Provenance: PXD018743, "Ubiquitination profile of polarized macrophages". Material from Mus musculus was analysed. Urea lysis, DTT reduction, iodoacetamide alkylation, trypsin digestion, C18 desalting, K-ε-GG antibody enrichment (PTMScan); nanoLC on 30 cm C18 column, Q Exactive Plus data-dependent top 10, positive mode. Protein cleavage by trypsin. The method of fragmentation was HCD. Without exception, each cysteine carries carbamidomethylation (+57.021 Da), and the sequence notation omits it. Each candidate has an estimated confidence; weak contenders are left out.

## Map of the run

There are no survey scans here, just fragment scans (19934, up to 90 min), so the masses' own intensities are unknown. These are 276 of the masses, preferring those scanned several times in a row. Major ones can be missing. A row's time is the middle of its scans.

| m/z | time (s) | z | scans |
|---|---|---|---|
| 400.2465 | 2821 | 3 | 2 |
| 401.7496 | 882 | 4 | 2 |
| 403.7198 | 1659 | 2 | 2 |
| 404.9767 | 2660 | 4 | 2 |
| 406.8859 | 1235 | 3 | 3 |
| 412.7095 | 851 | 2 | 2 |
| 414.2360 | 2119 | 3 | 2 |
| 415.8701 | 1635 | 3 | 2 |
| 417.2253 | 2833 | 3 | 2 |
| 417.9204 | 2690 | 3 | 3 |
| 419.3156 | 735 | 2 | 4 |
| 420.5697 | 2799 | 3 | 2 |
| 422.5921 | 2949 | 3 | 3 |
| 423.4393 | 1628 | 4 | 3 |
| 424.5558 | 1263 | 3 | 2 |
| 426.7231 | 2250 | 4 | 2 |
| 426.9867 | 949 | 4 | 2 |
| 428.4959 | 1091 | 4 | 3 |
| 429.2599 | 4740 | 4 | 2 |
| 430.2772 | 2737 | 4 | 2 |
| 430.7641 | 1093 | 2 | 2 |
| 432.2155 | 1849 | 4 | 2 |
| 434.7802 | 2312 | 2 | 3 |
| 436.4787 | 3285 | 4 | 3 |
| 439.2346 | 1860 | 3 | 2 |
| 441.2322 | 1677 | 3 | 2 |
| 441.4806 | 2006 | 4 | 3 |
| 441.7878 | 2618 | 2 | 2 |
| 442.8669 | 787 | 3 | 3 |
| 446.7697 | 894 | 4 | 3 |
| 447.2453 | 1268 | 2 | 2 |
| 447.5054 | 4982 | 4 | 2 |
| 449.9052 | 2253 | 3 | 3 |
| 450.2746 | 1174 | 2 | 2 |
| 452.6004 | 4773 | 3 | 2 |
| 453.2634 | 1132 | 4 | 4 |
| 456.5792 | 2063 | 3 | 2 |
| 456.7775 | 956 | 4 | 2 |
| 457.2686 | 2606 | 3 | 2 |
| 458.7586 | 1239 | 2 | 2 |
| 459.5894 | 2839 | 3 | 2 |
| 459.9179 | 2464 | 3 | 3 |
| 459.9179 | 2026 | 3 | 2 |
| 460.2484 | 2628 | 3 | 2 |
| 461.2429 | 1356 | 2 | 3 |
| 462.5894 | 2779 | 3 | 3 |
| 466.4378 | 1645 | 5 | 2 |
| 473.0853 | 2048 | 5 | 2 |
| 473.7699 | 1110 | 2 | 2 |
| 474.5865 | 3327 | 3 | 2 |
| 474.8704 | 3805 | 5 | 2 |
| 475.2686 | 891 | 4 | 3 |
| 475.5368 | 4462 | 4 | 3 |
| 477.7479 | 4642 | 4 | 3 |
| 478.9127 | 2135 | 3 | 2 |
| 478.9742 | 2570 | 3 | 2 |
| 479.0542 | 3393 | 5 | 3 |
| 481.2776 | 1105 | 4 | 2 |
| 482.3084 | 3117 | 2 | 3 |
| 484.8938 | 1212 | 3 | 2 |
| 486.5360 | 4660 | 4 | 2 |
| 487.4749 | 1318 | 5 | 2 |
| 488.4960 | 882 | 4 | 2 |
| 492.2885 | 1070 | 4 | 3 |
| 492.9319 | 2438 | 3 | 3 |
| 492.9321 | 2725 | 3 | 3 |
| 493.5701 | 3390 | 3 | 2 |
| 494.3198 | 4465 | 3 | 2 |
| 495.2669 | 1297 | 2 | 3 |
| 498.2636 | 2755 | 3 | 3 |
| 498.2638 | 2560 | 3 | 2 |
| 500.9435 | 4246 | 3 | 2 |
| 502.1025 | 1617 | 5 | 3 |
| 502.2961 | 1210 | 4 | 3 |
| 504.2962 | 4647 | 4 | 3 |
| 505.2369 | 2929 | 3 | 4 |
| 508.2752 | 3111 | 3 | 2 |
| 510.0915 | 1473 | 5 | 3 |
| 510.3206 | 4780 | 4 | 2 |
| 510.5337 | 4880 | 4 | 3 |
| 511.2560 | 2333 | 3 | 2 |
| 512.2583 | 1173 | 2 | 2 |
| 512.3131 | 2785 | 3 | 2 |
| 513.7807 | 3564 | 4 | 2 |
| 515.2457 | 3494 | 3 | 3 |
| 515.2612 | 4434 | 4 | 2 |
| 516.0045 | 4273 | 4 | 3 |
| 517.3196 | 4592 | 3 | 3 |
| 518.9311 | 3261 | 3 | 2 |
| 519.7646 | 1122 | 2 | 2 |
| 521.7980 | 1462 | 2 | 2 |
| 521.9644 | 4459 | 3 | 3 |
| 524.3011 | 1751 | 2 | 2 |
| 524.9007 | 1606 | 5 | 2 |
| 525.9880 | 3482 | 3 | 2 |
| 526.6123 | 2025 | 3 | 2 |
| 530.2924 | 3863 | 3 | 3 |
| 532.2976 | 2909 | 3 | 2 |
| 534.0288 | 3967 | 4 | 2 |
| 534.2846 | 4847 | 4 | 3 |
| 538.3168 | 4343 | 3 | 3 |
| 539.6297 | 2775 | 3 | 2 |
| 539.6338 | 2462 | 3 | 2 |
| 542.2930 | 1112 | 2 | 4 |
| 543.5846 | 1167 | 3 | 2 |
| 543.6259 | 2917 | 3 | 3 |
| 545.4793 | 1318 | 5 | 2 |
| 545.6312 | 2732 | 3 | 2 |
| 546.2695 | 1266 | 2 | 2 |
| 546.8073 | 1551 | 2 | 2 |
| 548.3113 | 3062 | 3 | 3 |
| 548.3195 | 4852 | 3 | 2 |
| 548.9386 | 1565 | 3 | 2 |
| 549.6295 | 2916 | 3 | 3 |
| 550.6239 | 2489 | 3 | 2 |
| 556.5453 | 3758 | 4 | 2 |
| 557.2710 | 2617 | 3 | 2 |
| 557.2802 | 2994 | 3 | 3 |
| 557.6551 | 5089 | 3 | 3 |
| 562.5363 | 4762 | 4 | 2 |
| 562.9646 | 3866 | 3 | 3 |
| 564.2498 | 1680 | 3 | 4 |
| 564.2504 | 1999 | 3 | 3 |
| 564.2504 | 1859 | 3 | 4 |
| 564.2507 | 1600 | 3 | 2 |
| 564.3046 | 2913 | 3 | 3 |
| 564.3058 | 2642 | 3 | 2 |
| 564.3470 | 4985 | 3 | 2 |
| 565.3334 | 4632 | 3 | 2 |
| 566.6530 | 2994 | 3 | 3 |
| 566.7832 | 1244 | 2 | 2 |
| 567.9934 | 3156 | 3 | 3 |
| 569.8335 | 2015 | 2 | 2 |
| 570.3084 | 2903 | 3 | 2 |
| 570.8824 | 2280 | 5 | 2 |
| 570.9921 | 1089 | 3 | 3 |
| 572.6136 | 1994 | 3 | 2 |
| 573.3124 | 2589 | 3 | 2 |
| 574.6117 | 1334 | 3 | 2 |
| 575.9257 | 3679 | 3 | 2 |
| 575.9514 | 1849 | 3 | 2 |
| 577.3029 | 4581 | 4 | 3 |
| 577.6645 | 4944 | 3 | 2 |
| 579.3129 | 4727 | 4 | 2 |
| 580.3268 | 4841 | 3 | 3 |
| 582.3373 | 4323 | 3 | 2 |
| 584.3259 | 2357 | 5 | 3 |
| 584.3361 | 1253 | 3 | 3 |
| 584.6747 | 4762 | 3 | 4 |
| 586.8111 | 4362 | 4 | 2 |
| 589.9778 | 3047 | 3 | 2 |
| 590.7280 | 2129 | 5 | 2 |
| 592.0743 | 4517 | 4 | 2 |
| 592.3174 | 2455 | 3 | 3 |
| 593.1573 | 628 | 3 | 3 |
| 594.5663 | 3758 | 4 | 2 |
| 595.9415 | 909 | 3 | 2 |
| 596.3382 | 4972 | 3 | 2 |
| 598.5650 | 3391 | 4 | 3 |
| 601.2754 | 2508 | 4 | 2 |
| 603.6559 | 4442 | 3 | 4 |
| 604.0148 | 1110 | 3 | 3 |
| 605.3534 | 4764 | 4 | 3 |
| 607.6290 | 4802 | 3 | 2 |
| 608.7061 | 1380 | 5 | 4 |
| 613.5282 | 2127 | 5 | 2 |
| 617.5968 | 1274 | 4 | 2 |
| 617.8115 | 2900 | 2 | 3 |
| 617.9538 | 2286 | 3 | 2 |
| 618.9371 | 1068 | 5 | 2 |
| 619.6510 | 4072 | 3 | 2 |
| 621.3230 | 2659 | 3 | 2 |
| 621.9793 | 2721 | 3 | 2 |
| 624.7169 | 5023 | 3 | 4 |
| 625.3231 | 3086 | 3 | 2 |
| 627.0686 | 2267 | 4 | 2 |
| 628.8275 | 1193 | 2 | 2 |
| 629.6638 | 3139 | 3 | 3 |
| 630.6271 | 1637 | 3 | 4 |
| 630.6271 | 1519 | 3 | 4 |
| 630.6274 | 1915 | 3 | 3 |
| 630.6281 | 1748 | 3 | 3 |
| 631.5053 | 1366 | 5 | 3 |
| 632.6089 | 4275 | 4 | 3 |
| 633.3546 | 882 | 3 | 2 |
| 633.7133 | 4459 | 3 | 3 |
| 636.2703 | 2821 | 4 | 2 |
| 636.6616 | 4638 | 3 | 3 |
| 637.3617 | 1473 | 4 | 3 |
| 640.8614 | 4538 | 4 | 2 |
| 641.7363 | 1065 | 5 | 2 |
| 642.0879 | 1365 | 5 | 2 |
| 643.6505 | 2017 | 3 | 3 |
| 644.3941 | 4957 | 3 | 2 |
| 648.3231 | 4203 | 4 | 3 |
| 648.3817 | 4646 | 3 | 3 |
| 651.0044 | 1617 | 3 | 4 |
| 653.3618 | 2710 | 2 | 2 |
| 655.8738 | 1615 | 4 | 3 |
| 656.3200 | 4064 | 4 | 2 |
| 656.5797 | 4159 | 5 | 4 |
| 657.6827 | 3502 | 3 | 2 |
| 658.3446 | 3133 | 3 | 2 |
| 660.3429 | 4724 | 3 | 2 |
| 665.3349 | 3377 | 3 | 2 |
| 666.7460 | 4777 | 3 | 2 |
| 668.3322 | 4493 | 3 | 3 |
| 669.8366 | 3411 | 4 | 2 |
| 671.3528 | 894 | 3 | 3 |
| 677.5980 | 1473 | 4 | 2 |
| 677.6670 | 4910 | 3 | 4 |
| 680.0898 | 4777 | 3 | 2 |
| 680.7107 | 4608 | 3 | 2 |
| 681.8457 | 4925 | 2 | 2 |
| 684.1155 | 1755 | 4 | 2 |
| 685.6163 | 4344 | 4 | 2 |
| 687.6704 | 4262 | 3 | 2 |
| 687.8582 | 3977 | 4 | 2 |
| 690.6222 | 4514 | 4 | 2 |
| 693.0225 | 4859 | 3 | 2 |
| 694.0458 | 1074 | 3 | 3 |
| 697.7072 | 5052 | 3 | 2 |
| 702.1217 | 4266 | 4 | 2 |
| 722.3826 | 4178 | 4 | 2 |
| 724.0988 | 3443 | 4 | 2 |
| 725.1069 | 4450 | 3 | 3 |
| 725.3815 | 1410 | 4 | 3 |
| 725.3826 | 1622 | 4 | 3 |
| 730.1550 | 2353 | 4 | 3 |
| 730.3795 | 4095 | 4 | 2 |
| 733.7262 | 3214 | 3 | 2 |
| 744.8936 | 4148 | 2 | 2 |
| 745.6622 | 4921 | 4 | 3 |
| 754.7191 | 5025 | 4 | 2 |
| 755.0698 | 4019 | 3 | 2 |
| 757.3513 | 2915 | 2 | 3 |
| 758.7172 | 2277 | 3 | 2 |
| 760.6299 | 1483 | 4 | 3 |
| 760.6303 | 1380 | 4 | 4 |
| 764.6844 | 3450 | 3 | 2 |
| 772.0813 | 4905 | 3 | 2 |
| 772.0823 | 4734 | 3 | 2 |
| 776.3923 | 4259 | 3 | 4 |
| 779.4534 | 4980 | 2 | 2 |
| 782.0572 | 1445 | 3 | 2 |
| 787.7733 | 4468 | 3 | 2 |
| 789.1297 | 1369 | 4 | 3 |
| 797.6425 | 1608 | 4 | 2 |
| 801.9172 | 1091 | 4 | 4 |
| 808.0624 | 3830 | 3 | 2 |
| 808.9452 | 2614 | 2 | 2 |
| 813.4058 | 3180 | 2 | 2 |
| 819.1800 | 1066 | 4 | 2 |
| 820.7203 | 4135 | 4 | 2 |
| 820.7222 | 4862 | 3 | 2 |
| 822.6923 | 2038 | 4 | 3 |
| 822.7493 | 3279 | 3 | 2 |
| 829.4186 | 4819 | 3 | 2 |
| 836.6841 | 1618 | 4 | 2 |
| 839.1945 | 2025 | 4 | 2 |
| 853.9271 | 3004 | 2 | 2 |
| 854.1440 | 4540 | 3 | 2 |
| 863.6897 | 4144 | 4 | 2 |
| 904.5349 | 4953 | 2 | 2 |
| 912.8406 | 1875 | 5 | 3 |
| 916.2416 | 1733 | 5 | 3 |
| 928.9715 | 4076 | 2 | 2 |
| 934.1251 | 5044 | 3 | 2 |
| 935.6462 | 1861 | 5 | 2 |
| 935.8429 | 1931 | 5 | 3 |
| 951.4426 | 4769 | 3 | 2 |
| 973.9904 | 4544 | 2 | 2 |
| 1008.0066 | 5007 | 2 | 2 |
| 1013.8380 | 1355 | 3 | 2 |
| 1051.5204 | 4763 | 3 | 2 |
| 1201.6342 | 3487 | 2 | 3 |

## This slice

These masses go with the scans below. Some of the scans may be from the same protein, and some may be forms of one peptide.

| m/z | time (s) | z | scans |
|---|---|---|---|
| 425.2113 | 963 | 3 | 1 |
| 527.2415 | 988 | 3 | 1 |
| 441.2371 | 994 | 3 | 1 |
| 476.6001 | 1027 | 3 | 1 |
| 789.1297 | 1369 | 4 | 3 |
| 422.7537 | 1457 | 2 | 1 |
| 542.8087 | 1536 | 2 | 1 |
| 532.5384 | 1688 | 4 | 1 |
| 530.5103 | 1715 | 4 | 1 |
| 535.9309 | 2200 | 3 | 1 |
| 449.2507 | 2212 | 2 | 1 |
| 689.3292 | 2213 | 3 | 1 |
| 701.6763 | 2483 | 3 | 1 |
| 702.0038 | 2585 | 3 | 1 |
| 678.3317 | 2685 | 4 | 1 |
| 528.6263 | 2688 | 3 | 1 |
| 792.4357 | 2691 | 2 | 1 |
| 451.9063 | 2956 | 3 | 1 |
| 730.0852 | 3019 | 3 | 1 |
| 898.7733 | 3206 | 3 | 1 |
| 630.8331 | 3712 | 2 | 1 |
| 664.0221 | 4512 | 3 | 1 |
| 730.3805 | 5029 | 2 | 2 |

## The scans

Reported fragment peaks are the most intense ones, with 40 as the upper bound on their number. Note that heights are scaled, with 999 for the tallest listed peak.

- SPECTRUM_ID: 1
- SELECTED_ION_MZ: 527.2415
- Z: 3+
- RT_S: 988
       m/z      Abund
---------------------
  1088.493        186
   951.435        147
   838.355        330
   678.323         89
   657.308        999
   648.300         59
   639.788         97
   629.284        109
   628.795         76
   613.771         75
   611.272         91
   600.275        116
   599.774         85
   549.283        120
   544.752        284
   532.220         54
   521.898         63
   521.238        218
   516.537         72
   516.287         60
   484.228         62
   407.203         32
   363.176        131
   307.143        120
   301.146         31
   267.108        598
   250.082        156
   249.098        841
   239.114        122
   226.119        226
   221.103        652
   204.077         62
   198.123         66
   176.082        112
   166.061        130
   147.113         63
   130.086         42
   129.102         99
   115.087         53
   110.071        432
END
Peptide matches: {"EHPQHLCEK(gg)CK": 0.99}
Source protein: Zinc finger CCHC domain-containing protein 24 (Zcchc24, B2RVL6)
Explained peaks:
imm(H): 110.07
y1-H2O: 129.10
y1-NH3: 130.09
y1: 147.11
int. PQ-CO: 198.12
int. PQ: 226.12
a2: 239.11
b2-H2O: 249.10
b2: 267.11
y2: 307.14
int. HPQ: 363.18
y10 3+: 484.23
parent-H2O 3+: 521.24
int. CEK(gg): 532.22
y7 2+: 544.75
y3: 549.28
y8-H2O 2+: 599.77
y8-H2O 2+ 13C: 600.28
b5-H2O: 611.27
b5: 629.28
y9-H2O 2+: 648.30
y9 2+: 657.31
y4: 678.32
y5: 838.36
y6: 951.44
y7: 1088.49

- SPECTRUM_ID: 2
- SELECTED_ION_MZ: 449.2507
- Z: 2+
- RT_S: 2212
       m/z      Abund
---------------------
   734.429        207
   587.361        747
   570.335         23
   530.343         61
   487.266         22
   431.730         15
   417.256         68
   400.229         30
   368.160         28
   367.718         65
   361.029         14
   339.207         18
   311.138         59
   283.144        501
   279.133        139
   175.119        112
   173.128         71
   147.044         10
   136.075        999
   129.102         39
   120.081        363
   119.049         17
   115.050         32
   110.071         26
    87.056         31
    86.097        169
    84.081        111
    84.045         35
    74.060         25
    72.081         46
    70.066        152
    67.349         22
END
Peptide matches: not identified

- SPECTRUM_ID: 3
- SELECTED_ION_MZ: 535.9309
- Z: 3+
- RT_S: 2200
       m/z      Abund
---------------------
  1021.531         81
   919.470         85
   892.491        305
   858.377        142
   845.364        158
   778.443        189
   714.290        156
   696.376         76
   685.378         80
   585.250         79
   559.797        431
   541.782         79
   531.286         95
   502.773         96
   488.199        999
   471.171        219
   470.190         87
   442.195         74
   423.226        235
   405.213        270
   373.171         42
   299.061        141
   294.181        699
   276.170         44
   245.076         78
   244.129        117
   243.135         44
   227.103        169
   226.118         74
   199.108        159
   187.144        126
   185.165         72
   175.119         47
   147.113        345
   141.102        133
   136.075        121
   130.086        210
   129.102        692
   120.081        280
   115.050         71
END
Peptide matches: {"KDEDPENK(gg)IEFK": 0.99}
Source protein: Protein Red (Ik, Q9Z1M8)
Explained peaks:
imm(F): 120.08
y1-H2O: 129.10
y1-NH3: 130.09
y1: 147.11
b2-H2O: 226.12
b2-NH3: 227.10
int. IE: 243.14
b2: 244.13
int. DE: 245.08
y2-H2O: 276.17
y2: 294.18
b3: 373.17
y3-H2O: 405.21
y3: 423.23
b4-H2O: 470.19
b4-NH3: 471.17
b4: 488.20
y8 2+: 559.80
b5: 585.25
b6: 714.29
y5: 778.44
y6: 892.49
y7: 1021.53

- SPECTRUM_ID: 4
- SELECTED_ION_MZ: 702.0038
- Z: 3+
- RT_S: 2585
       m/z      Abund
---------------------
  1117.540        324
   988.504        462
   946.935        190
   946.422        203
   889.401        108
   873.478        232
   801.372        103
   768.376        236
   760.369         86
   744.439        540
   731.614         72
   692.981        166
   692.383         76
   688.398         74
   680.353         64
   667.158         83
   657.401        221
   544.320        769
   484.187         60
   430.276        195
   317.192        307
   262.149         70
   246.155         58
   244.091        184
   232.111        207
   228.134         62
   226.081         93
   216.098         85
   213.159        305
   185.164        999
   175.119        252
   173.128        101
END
Peptide matches: {"VINEECK(gg)EN(deam)ESINLAAR": 0.90}
Source protein: Adhesion G protein-coupled receptor E1 (Adgre1, Q61549)
Explained peaks:
y1: 175.12
a2: 185.16
b2: 213.16
int. NE-CO: 216.10
int. NE-H2O: 226.08
int. IN: 228.13
int. NE: 244.09
y2: 246.16
y3: 317.19
y4: 430.28
y5: 544.32
y6: 657.40
y7: 744.44
y8: 873.48
y14 2+: 889.40
y15 2+: 946.42
y9: 988.50
y10: 1117.54

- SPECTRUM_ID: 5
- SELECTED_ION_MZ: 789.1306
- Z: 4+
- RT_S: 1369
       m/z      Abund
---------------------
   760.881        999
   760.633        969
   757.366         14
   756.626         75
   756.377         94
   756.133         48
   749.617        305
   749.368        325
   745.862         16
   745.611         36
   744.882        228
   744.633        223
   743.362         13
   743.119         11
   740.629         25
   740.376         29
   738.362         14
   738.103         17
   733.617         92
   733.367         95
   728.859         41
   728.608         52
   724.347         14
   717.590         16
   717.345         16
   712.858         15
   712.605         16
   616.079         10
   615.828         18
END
Peptide matches: no confident match

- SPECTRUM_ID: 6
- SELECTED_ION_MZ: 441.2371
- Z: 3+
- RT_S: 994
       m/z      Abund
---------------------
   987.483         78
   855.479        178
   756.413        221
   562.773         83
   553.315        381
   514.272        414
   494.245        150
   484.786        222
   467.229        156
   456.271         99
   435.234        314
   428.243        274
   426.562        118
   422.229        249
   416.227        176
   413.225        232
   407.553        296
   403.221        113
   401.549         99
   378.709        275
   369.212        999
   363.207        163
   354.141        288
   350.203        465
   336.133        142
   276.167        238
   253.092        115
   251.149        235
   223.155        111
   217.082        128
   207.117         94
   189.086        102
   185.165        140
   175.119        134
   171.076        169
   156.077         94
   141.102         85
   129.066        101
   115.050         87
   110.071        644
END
Peptide matches: {"TDHLVK(gg)THTR": 0.99}
Source protein: Small ribosomal subunit protein uS5 (Rps2, P25444)
Explained peaks:
imm(H): 110.07
y1: 175.12
a2: 189.09
y3 2+: 207.12
b2: 217.08
int. HL-CO: 223.16
int. HL: 251.15
int. DH: 253.09
y2: 276.17
b3-H2O: 336.13
b3: 354.14
y8 3+: 369.21
y5 2+: 378.71
y9 3+: 407.55
y3: 413.23
y6 2+: 428.24
parent-H2O 3+: 435.23
b4: 467.23
y7 2+: 484.79
y4: 514.27
y8 2+: 553.32
y5: 756.41
y6: 855.48

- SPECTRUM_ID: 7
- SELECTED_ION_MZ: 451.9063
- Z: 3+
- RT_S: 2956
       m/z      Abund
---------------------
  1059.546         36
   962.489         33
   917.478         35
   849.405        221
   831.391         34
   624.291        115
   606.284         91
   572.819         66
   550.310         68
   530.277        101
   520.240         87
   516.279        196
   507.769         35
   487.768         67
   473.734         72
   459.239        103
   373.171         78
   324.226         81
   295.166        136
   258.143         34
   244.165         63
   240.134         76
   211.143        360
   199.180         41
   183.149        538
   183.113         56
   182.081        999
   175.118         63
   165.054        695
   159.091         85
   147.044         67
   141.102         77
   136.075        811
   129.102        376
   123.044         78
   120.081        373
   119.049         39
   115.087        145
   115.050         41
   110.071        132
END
Peptide matches: {"KEDFSK(gg)PIIY": 0.99}
Source protein: Adhesion G protein-coupled receptor E1 (Adgre1, Q61549)
Explained peaks:
imm(F): 120.08
imm(Y): 136.08
y1: 182.08
int. PI-CO: 183.15
int. PI: 211.14
b2-H2O: 240.13
b2: 258.14
y2: 295.17
int. PII: 324.23
b3: 373.17
b7 2+: 473.73
b4: 520.24
b8 2+: 530.28
b6-H2O: 831.39
b6: 849.41
b8: 1059.55

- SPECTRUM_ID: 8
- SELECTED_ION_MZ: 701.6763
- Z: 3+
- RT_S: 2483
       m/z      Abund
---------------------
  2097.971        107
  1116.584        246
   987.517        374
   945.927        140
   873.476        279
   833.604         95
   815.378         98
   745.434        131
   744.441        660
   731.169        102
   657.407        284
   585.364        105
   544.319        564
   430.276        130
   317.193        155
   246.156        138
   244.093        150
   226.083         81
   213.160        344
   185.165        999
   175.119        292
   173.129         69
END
Relative to scan 4, this peptide measures about 0.98 Da lighter. The peaks in common include scan 4's y1, y2, y3, y4, y5, y6, y7 and y8. Moved by the same mass, divided by the ion's charge: that scan's y9 to 987.52, y15 2+ to 945.93.
Peptide matches: {"VINEECK(gg)ENESINLAAR": 0.99}
Source protein: Adhesion G protein-coupled receptor E1 (Adgre1, Q61549)
Explained peaks:
y1: 175.12
a2: 185.17
b2: 213.16
int. NE-H2O: 226.08
int. NE: 244.09
y2: 246.16
y3: 317.19
y4: 430.28
y5: 544.32
y6: 657.41
y7: 744.44
y13-H2O 2+: 815.38
y8: 873.48
y15 2+: 945.93
y9: 987.52

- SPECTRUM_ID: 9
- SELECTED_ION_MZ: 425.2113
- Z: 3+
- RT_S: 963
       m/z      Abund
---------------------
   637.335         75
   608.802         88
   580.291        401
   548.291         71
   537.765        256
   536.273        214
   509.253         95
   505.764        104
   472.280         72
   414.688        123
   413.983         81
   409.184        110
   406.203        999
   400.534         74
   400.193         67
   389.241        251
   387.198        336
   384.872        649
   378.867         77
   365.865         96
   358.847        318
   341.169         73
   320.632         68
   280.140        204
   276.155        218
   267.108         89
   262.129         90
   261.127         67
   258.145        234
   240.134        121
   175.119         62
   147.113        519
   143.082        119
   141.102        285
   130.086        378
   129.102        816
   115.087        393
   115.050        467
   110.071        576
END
Peptide matches: {"AAHESK(gg)M(ox)IEK": 0.99}
Source protein: Importin-7 (Ipo7, Q9EPL8)
Explained peaks:
imm(H): 110.07
a2: 115.09
y1-H2O: 129.10
y1-NH3: 130.09
b2: 143.08
y1: 147.11
y2-H2O: 258.15
b3-H2O: 262.13
y2: 276.16
b3: 280.14
y3: 389.24
b4: 409.18
y4-CH4SO: 472.28
y4: 536.27

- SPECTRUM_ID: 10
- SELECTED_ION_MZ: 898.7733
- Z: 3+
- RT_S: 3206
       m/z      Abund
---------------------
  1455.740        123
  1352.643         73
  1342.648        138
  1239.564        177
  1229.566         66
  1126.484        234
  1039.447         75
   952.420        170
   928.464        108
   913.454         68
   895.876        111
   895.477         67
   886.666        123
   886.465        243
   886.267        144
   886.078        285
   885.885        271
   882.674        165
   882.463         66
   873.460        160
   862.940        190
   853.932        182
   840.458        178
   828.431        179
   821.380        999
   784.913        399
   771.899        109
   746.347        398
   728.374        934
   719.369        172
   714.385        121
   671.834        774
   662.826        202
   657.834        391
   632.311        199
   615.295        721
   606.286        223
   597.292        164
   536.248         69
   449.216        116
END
Peptide matches: {"KTDLSSHSQTSGILLSSMPSTSK(gg)MG": 0.90}
Source protein: Adhesion G protein-coupled receptor E1 (Adgre1, Q61549)
Explained peaks:
y3: 449.22
y4: 536.25
b12-H2O 2+: 606.29
b12 2+: 615.30
b13-H2O 2+: 662.83
b13 2+: 671.83
b14-H2O 2+: 719.37
b14 2+: 728.37
int. PSTSK(gg)M: 746.35
b15 2+: 784.91
y7: 821.38
b16 2+: 828.43
b17-H2O 2+: 862.94
b18-H2O 2+: 928.46
y8: 952.42
y9: 1039.45
y10: 1126.48
b12: 1229.57
y11: 1239.56
b13: 1342.65
y12: 1352.64
b14: 1455.74

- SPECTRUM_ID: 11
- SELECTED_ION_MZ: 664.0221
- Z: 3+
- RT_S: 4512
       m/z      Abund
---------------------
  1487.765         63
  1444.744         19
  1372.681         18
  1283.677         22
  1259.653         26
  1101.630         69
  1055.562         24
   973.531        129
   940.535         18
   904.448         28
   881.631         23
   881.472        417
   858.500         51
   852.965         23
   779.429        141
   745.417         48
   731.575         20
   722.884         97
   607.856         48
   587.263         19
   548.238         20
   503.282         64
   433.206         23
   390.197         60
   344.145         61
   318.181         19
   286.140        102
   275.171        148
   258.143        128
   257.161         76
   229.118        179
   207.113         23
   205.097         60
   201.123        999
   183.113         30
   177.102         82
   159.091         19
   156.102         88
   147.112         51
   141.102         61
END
Peptide matches: {"DIGFLDDLKDLK(gg)IDQK": 0.99}
Source protein: tRNA pseudouridine synthase Pus10 (Pus10, Q9D3U0)
Explained peaks:
y1: 147.11
int. GF-CO: 177.10
a2: 201.12
int. GF: 205.10
b2: 229.12
y2-H2O: 257.16
a3: 258.14
y2: 275.17
b3: 286.14
int. IGF: 318.18
int. LDD: 344.15
y3: 390.20
b4: 433.21
y4: 503.28
y9 2+: 607.86
y11 2+: 722.88
y5: 745.42
y12 2+: 779.43
y13 2+: 852.97
y6: 858.50
y14 2+: 881.47
y7: 973.53
y8: 1101.63
y11: 1444.74
b12: 1487.77

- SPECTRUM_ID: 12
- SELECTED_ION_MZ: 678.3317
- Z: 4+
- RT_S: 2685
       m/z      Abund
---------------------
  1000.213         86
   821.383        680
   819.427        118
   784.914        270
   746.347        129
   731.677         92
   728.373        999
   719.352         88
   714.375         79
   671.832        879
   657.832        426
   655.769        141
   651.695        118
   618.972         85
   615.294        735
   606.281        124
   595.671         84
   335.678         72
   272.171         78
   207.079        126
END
Against scan 10, the neutral mass is about 16.00 Da heavier. Recurring here: scan 10's b12 2+, b13 2+, b14 2+, b15 2+ and y7.
Peptide matches: {"KTDLSSHSQTSGILLSSM(ox)PSTSK(gg)MG": 0.90}
Source protein: Adhesion G protein-coupled receptor E1 (Adgre1, Q61549)
Explained peaks:
y2: 207.08
b12-H2O 2+: 606.28
b12 2+: 615.29
b13 2+: 671.83
b14 2+: 728.37
int. PSTSK(gg)M: 746.35
b15 2+: 784.91
b16-H2O 2+: 819.43
y7: 821.38

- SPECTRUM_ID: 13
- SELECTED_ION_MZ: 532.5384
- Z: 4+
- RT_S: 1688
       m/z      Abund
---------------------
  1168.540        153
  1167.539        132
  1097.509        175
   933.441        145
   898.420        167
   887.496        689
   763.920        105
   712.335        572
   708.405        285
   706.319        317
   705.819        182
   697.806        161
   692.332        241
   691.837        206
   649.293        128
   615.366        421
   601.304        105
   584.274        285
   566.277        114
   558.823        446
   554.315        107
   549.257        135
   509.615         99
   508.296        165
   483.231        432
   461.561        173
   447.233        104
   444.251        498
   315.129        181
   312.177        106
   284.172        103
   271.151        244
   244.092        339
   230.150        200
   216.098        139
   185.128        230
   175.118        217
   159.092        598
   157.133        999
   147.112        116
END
Peptide matches: {"RNPDTQWITKPVHK(gg)HR": 0.99}
Source protein: Large ribosomal subunit protein eL15 (Rpl15, Q9CZM2)
Explained peaks:
imm(W): 159.09
y1: 175.12
int. TK: 230.15
b2: 271.15
y2: 312.18
y6 2+: 444.25
b4: 483.23
y7 2+: 508.30
y3: 554.32
y8 2+: 558.82
b5: 584.27
y9 2+: 615.37
y10 2+: 708.41
b6: 712.34
y11-NH3 2+: 763.92
y6: 887.50
b7: 898.42

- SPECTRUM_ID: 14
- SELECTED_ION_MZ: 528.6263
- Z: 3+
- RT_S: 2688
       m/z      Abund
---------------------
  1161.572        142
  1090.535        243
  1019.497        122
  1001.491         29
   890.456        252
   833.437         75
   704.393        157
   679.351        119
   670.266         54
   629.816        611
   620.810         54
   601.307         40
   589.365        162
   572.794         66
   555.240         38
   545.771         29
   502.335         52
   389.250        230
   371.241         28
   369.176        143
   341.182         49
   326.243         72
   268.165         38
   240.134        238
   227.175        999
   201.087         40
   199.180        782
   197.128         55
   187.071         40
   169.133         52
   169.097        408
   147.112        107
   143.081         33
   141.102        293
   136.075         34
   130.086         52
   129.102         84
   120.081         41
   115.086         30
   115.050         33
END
Peptide matches: {"LLVPAAEGEDSLK(gg)K": 0.99}
Source protein: KH domain-containing RNA-binding protein QKI (Qki, Q9QYS9)
Explained peaks:
int. AA-CO: 115.09
y1-H2O: 129.10
y1-NH3: 130.09
int. PA-CO: 141.10
int. AA: 143.08
y1: 147.11
int. PA: 169.10
int. VP-CO: 169.13
int. EG: 187.07
int. VP: 197.13
a2: 199.18
int. AE: 201.09
b2: 227.18
int. PAA: 240.13
int. VPA: 268.17
b3: 326.24
int. PAAE: 369.18
y2-H2O: 371.24
y2: 389.25
y3: 502.34
y9 2+: 545.77
int. PAAEGE: 555.24
y4: 589.37
y11-H2O 2+: 620.81
y11 2+: 629.82
y12 2+: 679.35
y5: 704.39
y6: 833.44
y7: 890.46
y8-H2O: 1001.49
y8: 1019.50
y9: 1090.54
y10: 1161.57

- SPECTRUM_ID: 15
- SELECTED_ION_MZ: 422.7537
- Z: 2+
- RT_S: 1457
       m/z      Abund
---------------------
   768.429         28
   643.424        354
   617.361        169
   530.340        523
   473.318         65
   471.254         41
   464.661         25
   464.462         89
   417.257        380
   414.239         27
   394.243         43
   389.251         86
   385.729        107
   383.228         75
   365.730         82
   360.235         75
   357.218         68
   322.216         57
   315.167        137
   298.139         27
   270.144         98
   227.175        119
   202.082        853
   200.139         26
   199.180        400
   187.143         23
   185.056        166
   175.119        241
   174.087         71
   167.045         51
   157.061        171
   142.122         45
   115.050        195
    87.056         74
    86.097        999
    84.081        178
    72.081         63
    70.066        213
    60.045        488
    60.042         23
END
Peptide matches: {"GGLSK(gg)LR": 0.55, "GGSLK(gg)LR": 0.05, "something unlisted": 0.40}
Source protein: BCL2-antagonist/killer 1 (Bak1, A0A494BB74), if the peptide is right
Explained peaks for the leading candidate:
imm(S): 60.05
imm(L/I): 86.10
a2: 87.06
b2: 115.05
y1: 175.12
a3: 200.14
b4: 315.17
y5-NH3 2+: 357.22
y5 2+: 365.73
y6-NH3 2+: 385.73
y6 2+: 394.24
parent-NH3 2+: 414.24
y3: 530.34

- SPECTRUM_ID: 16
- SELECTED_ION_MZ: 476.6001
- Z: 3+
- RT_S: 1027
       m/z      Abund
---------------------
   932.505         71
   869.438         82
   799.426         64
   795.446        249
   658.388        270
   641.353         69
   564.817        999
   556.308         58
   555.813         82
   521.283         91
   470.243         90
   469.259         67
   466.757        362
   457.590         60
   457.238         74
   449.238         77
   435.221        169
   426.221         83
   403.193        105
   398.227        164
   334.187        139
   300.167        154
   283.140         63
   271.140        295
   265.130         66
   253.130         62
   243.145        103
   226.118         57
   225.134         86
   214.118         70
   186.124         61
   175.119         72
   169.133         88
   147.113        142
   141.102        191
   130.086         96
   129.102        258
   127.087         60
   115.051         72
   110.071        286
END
Peptide matches: {"GK(gg)PVHHGVNQLK": 0.90}
Source protein: Large ribosomal subunit protein eL15 (Rpl15, Q9CZM2)
Explained peaks:
imm(H): 110.07
y1-H2O: 129.10
y1-NH3: 130.09
y1: 147.11
int. VN-CO: 186.12
int. VN: 214.12
int. GVN: 271.14
b2-NH3: 283.14
b2: 300.17
int. PVH: 334.19
y7 2+: 398.23
y11 3+: 457.59
y8 2+: 466.76
y10-NH3 2+: 556.31
y10 2+: 564.82
y6: 658.39
y7: 795.45
y8: 932.51

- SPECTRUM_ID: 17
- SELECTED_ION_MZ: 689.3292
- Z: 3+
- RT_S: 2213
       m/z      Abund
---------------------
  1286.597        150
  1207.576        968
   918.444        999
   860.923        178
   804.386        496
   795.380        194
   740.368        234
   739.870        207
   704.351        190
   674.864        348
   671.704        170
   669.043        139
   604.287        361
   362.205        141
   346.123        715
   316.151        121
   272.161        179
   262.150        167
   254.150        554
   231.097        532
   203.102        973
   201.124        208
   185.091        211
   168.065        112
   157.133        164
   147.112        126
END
Peptide matches: {"TEDLEATSEHFK(gg)TTSQK": 0.85, "something unlisted": 0.15}
Source protein: Vesicle-associated membrane protein 8 (Vamp8, O70404)
Explained peaks:
y1: 147.11
a2: 203.10
b2: 231.10
b3: 346.12
y3: 362.21
y11 2+: 704.35
y12 2+: 739.87
y12 2+ 13C: 740.37
y13-H2O 2+: 795.38
y13 2+: 804.39
y14 2+: 860.92
y15 2+: 918.44

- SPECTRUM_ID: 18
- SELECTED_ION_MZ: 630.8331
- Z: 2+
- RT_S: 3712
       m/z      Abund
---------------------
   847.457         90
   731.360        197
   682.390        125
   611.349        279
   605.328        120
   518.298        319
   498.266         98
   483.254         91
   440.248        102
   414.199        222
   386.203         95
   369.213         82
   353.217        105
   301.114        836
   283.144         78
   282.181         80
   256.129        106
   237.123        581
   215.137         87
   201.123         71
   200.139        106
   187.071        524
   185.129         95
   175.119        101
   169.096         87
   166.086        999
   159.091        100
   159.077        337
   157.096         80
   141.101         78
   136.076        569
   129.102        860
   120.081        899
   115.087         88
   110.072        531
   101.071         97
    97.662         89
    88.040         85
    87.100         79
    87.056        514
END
Peptide matches: {"DANIK(gg)SPALAF": 0.99}
Source protein: KH domain-containing RNA-binding protein QKI (Qki, Q9QYS9)
Explained peaks:
imm(N): 87.06
a1: 88.04
imm(F): 120.08
int. PA-CO: 141.10
a2: 159.08
y1: 166.09
int. PA: 169.10
int. AL: 185.13
b2: 187.07
y2: 237.12
int. SPA: 256.13
int. PAL: 282.18
b3: 301.11
int. PALA: 353.22
int. SPAL: 369.21
a4: 386.20
b4: 414.20
int. K(gg)SPA: 498.27
y5: 518.30
y6: 605.33

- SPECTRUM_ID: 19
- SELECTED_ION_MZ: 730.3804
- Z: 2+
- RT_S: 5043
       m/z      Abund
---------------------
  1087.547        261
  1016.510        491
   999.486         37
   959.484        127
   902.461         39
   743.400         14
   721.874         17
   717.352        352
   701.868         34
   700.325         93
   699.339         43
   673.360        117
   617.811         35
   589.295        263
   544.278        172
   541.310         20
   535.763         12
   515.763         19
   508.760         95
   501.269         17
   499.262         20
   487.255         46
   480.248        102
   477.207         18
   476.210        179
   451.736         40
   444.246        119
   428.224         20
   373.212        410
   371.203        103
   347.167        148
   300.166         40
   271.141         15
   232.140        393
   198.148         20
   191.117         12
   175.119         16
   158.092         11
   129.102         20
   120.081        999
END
Peptide matches: no reliable match

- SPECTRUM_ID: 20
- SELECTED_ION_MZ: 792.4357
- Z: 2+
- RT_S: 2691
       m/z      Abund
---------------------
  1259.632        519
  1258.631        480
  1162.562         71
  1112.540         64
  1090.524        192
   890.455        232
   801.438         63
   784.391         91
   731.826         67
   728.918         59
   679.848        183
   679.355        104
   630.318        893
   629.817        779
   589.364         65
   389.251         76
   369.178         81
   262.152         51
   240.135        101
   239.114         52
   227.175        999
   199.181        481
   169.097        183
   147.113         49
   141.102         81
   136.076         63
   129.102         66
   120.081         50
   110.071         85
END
The same neutral mass as scan 14, at another charge and at about the same time. Recurring here: scan 14's b2, y1, y2, y4, y7, y9, y11 2+ and y12 2+.
Peptide matches: {"LLVPAAEGEDSLK(gg)K": 0.98}
Source protein: KH domain-containing RNA-binding protein QKI (Qki, Q9QYS9)
Explained peaks:
y1-H2O: 129.10
int. PA-CO: 141.10
y1: 147.11
int. PA: 169.10
a2: 199.18
b2: 227.18
int. PAA: 240.14
int. PAAE: 369.18
y2: 389.25
y4: 589.36
y11 2+: 629.82
y11 2+ 13C: 630.32
y12 2+: 679.36
y7: 890.46
y9: 1090.52
y11: 1258.63
y11 13C: 1259.63

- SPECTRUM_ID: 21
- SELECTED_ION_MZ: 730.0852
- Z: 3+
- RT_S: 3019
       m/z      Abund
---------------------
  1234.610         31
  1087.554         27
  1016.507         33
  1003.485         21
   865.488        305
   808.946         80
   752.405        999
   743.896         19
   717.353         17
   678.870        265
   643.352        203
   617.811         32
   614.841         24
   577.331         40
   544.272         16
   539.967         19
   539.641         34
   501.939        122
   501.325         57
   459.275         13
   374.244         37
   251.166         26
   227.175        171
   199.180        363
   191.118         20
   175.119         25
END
Peptide matches: no confident match

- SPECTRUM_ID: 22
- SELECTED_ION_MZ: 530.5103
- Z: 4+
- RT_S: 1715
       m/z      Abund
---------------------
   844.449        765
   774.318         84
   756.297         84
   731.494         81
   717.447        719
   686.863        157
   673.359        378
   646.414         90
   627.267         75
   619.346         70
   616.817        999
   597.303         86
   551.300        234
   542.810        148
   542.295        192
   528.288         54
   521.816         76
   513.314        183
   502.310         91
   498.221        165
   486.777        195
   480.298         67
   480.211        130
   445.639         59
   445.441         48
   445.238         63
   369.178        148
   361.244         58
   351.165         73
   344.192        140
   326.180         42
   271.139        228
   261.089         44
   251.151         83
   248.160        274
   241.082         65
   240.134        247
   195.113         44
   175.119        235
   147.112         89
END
Peptide matches: {"EKEEEELMEKPQK(gg)ETK": 0.95}
Source protein: Protein Red (Ik, Q9Z1M8)
Explained peaks:
y1: 147.11
b2-H2O: 240.13
y2: 248.16
int. ME: 261.09
b3-H2O: 369.18
y7 2+: 486.78
b4-H2O: 498.22
y8-H2O 2+: 542.30
y8 2+: 551.30
y9 2+: 616.82
y4: 619.35
b5-H2O: 627.27
y10 2+: 673.36
b6-H2O: 756.30
b6: 774.32
y6: 844.45

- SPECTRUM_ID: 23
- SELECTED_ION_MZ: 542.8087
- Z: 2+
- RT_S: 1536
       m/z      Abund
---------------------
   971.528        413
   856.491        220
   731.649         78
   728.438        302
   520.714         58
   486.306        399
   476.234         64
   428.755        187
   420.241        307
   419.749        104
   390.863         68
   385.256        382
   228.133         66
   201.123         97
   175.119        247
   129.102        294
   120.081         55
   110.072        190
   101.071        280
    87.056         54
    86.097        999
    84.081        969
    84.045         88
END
Peptide matches: {"IDQK(gg)TPLR": 0.99}
Source protein: tRNA pseudouridine synthase Pus10 (Pus10, Q9D3U0)
Explained peaks:
imm(Q-NH3): 84.05
imm(L/I): 86.10
imm(Q): 101.07
y1: 175.12
a2: 201.12
y3: 385.26
y6-H2O 2+: 419.75
y6-NH3 2+: 420.24
y6 2+: 428.76
y4: 486.31
y5: 728.44
y6: 856.49
y7: 971.53

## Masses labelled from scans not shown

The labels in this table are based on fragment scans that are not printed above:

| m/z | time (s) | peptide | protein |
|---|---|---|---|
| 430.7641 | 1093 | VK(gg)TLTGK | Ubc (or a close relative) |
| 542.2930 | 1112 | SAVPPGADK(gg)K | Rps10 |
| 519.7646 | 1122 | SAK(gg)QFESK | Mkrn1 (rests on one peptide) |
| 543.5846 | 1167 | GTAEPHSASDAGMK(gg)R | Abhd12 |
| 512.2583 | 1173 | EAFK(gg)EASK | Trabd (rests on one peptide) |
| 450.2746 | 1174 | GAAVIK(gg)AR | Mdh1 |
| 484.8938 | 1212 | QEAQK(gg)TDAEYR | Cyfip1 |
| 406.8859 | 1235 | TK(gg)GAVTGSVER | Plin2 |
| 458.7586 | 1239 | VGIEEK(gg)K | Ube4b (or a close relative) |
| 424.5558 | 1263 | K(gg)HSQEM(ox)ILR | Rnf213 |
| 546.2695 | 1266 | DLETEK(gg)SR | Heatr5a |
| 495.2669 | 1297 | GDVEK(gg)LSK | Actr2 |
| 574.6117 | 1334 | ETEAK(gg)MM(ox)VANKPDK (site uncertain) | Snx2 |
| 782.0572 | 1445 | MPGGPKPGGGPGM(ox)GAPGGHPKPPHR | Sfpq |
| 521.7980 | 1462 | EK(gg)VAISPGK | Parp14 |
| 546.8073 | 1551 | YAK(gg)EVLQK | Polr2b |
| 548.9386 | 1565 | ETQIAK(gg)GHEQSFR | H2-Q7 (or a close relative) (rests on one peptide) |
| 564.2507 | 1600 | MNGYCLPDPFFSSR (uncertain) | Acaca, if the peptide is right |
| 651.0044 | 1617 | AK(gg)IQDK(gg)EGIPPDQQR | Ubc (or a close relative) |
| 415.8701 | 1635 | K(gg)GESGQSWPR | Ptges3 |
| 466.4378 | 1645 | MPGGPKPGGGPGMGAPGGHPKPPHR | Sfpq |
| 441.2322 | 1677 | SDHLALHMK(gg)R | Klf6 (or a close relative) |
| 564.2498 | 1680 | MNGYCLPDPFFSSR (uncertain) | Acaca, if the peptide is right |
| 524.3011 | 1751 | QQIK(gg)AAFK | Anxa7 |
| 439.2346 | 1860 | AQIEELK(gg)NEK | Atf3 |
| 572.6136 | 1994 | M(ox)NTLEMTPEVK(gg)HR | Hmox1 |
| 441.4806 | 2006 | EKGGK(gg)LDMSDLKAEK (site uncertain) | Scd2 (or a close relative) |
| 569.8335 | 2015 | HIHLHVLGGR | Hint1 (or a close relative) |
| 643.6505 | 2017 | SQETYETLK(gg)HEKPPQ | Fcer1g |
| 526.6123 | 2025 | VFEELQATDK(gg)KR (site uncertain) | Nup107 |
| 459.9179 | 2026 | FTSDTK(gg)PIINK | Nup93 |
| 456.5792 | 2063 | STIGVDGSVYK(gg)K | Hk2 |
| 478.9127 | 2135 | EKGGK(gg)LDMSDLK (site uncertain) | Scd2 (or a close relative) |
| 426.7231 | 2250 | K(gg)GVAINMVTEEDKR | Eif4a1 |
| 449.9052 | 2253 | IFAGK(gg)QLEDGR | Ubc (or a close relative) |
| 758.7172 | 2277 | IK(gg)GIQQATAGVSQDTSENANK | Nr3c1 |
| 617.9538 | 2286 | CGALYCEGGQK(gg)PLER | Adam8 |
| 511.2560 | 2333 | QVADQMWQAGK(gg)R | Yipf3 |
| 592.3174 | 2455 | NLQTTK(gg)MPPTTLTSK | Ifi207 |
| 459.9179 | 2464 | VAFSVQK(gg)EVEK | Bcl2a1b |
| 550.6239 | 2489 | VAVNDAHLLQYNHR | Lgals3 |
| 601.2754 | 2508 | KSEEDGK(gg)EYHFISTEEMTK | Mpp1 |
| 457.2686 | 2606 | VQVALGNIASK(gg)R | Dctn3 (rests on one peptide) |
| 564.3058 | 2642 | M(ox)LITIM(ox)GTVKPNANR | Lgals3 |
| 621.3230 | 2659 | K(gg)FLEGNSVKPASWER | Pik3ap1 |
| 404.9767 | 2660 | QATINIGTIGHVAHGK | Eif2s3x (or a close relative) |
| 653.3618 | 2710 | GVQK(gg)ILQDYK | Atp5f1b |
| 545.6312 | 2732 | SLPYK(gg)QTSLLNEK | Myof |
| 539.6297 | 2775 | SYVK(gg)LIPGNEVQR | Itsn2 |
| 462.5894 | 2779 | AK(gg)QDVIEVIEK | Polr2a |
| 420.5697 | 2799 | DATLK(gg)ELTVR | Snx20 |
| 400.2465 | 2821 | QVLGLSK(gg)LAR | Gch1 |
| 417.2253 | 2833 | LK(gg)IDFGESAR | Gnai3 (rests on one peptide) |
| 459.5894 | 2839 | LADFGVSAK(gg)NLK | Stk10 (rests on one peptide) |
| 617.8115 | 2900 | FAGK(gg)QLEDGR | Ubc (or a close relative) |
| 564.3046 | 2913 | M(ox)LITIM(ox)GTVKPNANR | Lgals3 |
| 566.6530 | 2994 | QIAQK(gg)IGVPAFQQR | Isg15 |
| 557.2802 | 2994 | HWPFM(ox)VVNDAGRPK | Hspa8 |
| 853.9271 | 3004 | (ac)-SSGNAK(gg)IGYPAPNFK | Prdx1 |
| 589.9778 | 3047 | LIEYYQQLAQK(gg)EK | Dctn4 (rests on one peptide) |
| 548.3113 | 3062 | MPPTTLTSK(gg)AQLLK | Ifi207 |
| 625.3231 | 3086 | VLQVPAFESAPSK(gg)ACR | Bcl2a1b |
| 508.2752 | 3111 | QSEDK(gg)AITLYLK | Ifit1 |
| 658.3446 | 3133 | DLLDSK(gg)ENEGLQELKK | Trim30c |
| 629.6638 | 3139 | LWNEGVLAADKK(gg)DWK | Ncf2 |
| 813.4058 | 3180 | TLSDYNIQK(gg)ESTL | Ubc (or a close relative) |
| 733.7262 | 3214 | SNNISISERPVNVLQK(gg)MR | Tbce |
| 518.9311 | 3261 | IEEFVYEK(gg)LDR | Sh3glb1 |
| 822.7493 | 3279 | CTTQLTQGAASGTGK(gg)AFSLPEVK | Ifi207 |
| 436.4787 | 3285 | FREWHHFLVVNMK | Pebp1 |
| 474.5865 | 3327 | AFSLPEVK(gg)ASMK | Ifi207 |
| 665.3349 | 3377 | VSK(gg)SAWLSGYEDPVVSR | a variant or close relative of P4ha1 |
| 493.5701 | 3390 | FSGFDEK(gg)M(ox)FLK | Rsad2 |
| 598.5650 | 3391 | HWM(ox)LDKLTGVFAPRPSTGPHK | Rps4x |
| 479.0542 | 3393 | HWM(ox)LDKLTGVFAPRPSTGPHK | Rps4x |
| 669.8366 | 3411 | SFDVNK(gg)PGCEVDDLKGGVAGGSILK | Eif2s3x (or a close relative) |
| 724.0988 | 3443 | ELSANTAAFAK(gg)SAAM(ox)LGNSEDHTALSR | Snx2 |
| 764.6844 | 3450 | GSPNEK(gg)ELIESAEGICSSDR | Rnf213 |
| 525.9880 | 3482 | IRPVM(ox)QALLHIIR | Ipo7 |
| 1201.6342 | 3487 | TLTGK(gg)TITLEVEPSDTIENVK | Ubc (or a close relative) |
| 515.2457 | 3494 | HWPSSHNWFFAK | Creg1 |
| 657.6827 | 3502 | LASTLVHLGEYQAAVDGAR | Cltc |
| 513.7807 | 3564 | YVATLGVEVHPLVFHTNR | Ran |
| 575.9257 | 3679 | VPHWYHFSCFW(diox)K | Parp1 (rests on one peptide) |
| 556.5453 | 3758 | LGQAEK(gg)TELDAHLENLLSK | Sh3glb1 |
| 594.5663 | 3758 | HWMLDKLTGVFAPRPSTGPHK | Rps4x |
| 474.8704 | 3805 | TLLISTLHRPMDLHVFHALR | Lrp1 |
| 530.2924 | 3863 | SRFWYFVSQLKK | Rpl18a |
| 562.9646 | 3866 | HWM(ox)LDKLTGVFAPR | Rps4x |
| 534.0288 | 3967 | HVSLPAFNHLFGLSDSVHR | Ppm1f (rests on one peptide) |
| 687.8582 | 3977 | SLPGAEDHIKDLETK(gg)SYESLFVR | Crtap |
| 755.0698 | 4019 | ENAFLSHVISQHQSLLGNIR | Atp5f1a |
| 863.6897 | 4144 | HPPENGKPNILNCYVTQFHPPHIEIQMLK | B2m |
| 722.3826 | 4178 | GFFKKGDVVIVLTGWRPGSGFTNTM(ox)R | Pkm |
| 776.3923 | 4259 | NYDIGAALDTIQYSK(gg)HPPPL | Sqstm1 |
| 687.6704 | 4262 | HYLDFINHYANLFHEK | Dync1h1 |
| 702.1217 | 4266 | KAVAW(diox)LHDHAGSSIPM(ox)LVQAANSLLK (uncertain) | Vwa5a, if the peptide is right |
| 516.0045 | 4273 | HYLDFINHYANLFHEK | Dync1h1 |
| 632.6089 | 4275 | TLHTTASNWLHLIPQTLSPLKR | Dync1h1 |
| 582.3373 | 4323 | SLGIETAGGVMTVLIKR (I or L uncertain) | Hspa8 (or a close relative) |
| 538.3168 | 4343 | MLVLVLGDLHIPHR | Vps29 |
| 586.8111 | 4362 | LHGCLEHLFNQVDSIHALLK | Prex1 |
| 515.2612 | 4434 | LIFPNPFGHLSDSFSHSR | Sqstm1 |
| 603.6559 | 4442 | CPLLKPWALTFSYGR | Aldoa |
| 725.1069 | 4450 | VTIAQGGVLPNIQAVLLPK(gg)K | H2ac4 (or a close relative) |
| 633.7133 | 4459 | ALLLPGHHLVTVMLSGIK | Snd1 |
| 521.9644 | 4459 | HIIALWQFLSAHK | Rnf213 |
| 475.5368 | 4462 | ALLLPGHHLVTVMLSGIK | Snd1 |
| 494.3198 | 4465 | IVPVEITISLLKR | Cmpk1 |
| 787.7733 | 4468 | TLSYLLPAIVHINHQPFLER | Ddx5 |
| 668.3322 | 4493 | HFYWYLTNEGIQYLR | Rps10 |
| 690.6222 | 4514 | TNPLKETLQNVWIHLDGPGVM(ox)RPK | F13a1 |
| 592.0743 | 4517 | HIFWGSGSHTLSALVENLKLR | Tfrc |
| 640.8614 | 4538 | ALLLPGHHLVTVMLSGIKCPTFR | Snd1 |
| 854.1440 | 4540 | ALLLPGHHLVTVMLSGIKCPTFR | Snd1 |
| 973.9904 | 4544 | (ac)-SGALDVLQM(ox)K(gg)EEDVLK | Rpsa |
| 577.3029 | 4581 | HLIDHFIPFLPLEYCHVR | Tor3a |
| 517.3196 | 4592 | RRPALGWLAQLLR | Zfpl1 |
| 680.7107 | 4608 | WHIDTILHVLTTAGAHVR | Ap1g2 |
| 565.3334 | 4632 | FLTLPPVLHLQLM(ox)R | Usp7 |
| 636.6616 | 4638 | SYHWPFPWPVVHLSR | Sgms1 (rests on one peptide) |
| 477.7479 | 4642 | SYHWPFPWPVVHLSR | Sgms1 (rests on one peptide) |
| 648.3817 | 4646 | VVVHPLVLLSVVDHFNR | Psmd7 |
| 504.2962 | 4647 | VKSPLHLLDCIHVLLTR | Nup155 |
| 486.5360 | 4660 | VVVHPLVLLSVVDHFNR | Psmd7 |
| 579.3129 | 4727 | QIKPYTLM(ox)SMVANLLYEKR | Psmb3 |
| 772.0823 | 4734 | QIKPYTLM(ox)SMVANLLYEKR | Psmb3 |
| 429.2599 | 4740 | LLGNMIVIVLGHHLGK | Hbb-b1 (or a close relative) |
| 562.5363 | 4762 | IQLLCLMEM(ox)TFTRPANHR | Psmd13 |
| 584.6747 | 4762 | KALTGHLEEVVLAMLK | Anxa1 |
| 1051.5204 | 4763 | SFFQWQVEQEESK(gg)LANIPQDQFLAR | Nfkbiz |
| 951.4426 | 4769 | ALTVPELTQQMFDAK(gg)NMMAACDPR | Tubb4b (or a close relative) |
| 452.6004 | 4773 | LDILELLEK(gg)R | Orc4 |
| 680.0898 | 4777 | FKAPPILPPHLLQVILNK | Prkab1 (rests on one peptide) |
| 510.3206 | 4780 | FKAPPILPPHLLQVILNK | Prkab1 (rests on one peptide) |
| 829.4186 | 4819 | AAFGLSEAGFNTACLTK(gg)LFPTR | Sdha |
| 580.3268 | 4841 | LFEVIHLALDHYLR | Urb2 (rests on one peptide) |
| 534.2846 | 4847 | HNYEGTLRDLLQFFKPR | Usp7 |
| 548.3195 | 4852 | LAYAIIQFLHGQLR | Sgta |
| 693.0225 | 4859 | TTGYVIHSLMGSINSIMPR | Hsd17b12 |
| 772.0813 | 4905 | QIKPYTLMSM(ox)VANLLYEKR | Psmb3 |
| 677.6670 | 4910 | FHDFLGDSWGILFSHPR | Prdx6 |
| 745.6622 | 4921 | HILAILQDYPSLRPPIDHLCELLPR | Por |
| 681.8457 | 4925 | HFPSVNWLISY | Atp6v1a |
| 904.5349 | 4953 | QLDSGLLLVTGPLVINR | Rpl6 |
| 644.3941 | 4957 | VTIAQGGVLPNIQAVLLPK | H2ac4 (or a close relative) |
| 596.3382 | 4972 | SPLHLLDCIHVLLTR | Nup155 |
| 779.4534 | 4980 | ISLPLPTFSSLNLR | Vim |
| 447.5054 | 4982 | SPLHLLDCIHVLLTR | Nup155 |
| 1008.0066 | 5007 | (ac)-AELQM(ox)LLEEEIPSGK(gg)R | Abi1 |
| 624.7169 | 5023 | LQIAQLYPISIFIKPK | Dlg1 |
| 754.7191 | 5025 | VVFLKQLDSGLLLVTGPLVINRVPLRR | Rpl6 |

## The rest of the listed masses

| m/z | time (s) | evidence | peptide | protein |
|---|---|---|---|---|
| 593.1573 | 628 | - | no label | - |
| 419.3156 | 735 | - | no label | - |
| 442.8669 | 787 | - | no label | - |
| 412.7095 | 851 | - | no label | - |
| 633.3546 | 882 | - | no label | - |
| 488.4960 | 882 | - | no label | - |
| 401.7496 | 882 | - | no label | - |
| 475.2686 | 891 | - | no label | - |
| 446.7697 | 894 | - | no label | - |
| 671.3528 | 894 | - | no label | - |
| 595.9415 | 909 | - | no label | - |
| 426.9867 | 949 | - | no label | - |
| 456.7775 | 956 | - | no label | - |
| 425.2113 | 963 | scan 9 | AAHESK(gg)M(ox)IEK | Ipo7 |
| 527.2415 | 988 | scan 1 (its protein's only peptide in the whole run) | EHPQHLCEK(gg)CK | Zcchc24 (rests on one peptide) |
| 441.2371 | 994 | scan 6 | TDHLVK(gg)THTR | Rps2 |
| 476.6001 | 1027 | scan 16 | GK(gg)PVHHGVNQLK | Rpl15 |
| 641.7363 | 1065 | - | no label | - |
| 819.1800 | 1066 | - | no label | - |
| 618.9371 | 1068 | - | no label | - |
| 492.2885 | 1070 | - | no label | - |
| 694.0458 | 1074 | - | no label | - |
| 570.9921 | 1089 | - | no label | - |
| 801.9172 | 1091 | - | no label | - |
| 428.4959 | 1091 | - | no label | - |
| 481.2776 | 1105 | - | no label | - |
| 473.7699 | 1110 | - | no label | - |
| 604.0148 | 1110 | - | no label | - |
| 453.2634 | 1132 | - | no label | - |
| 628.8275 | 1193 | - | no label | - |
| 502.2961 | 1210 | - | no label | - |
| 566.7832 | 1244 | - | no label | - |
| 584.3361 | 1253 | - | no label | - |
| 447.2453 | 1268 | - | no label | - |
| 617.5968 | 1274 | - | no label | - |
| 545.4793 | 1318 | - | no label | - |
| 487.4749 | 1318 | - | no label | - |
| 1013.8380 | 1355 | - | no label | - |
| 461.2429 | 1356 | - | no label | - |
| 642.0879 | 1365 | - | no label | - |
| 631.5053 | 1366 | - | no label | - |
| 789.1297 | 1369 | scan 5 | no label | - |
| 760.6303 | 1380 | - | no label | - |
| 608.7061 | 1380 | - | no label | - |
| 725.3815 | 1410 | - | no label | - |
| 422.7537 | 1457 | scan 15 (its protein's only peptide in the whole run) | GGLSK(gg)LR (uncertain) | Bak1, if the peptide is right (rests on one peptide) |
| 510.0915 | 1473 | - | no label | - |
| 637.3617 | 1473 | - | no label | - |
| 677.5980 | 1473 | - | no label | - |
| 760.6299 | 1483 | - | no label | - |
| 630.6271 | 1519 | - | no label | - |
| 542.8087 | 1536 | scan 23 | IDQK(gg)TPLR | Pus10 |
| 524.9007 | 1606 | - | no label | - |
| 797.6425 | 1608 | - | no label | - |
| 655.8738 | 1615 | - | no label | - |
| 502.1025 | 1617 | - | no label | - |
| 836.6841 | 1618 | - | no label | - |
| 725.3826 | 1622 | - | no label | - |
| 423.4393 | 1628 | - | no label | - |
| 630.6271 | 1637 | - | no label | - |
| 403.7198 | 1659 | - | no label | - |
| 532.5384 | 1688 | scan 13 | RNPDTQWITKPVHK(gg)HR | Rpl15 |
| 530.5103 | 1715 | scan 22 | EKEEEELMEKPQK(gg)ETK | Ik |
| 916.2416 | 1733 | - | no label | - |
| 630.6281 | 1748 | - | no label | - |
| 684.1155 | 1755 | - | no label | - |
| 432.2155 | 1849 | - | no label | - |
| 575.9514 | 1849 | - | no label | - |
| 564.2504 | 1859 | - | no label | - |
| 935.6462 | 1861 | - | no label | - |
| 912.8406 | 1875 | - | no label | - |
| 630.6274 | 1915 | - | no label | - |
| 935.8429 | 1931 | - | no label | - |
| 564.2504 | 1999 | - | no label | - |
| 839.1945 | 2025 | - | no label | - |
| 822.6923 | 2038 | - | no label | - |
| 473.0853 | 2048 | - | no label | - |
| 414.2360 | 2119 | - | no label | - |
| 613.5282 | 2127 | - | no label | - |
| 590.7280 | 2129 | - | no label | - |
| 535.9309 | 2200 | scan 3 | KDEDPENK(gg)IEFK | Ik |
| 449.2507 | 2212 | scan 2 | no label | - |
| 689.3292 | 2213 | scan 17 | TEDLEATSEHFK(gg)TTSQK | Vamp8 |
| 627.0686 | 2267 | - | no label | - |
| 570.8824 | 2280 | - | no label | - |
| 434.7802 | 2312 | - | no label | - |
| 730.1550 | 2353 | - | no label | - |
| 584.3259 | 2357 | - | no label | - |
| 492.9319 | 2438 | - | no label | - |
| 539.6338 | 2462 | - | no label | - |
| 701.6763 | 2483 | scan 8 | VINEECK(gg)ENESINLAAR | Adgre1 |
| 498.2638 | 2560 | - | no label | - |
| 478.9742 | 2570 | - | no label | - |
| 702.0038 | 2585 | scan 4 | VINEECK(gg)EN(deam)ESINLAAR | Adgre1 |
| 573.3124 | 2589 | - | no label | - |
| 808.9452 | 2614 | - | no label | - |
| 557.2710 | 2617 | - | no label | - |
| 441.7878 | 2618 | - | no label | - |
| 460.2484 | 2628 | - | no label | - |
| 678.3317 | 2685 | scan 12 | KTDLSSHSQTSGILLSSM(ox)PSTSK(gg)MG | Adgre1 |
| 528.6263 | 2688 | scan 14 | LLVPAAEGEDSLK(gg)K | Qki |
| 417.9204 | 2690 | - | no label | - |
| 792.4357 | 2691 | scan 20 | LLVPAAEGEDSLK(gg)K | Qki |
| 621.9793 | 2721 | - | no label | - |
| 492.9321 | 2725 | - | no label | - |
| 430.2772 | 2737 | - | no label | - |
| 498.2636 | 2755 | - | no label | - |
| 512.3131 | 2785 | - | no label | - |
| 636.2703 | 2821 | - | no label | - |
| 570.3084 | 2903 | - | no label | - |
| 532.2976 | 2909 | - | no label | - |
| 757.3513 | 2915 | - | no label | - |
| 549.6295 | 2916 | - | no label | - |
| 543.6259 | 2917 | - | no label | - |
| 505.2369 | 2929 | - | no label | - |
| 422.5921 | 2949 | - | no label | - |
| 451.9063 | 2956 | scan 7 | KEDFSK(gg)PIIY | Adgre1 |
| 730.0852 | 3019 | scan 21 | no label | - |
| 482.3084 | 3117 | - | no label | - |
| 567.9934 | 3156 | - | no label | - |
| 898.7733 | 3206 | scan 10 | KTDLSSHSQTSGILLSSMPSTSK(gg)MG | Adgre1 |
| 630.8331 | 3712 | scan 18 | DANIK(gg)SPALAF | Qki |
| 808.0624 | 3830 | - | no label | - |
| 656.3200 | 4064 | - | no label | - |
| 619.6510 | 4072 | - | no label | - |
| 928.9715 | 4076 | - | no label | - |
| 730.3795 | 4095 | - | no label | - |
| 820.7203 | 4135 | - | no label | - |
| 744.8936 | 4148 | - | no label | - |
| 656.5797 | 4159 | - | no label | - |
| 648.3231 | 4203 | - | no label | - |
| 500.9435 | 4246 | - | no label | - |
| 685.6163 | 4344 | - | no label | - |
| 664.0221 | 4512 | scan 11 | DIGFLDDLKDLK(gg)IDQK | Pus10 |
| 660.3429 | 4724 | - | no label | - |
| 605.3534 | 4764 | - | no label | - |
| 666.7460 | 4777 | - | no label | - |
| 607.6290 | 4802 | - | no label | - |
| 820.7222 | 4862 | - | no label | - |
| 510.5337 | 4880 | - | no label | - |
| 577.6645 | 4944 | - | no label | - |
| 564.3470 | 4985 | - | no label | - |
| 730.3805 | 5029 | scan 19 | no label | - |
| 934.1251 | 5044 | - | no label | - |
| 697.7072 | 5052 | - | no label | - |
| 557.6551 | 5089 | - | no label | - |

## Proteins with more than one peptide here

- Scans 3 and 22: 2 peptides of Protein Red (Ik, Q9Z1M8). These scans cover residues 182-209 of its 557 residues.
- Scans 4, 7, 8, 10 and 12: 3 peptides of Adhesion G protein-coupled receptor E1 (Adgre1, Q61549). These scans cover residues 490-506, 570-579 and 907-931 of its 931 residues.
- Scans 11 and 23: 2 peptides of tRNA pseudouridine synthase Pus10 (Pus10, Q9D3U0). These scans cover residues 426-445 of its 527 residues.
- Scans 13 and 16: 2 peptides of Large ribosomal subunit protein eL15 (Rpl15, Q9CZM2). These scans cover residues 82-93 and 144-159 of its 204 residues.
- Scans 14, 18 and 20: 2 peptides of KH domain-containing RNA-binding protein QKI (Qki, Q9QYS9). These scans cover residues 178-191 and 206-216 of its 341 residues.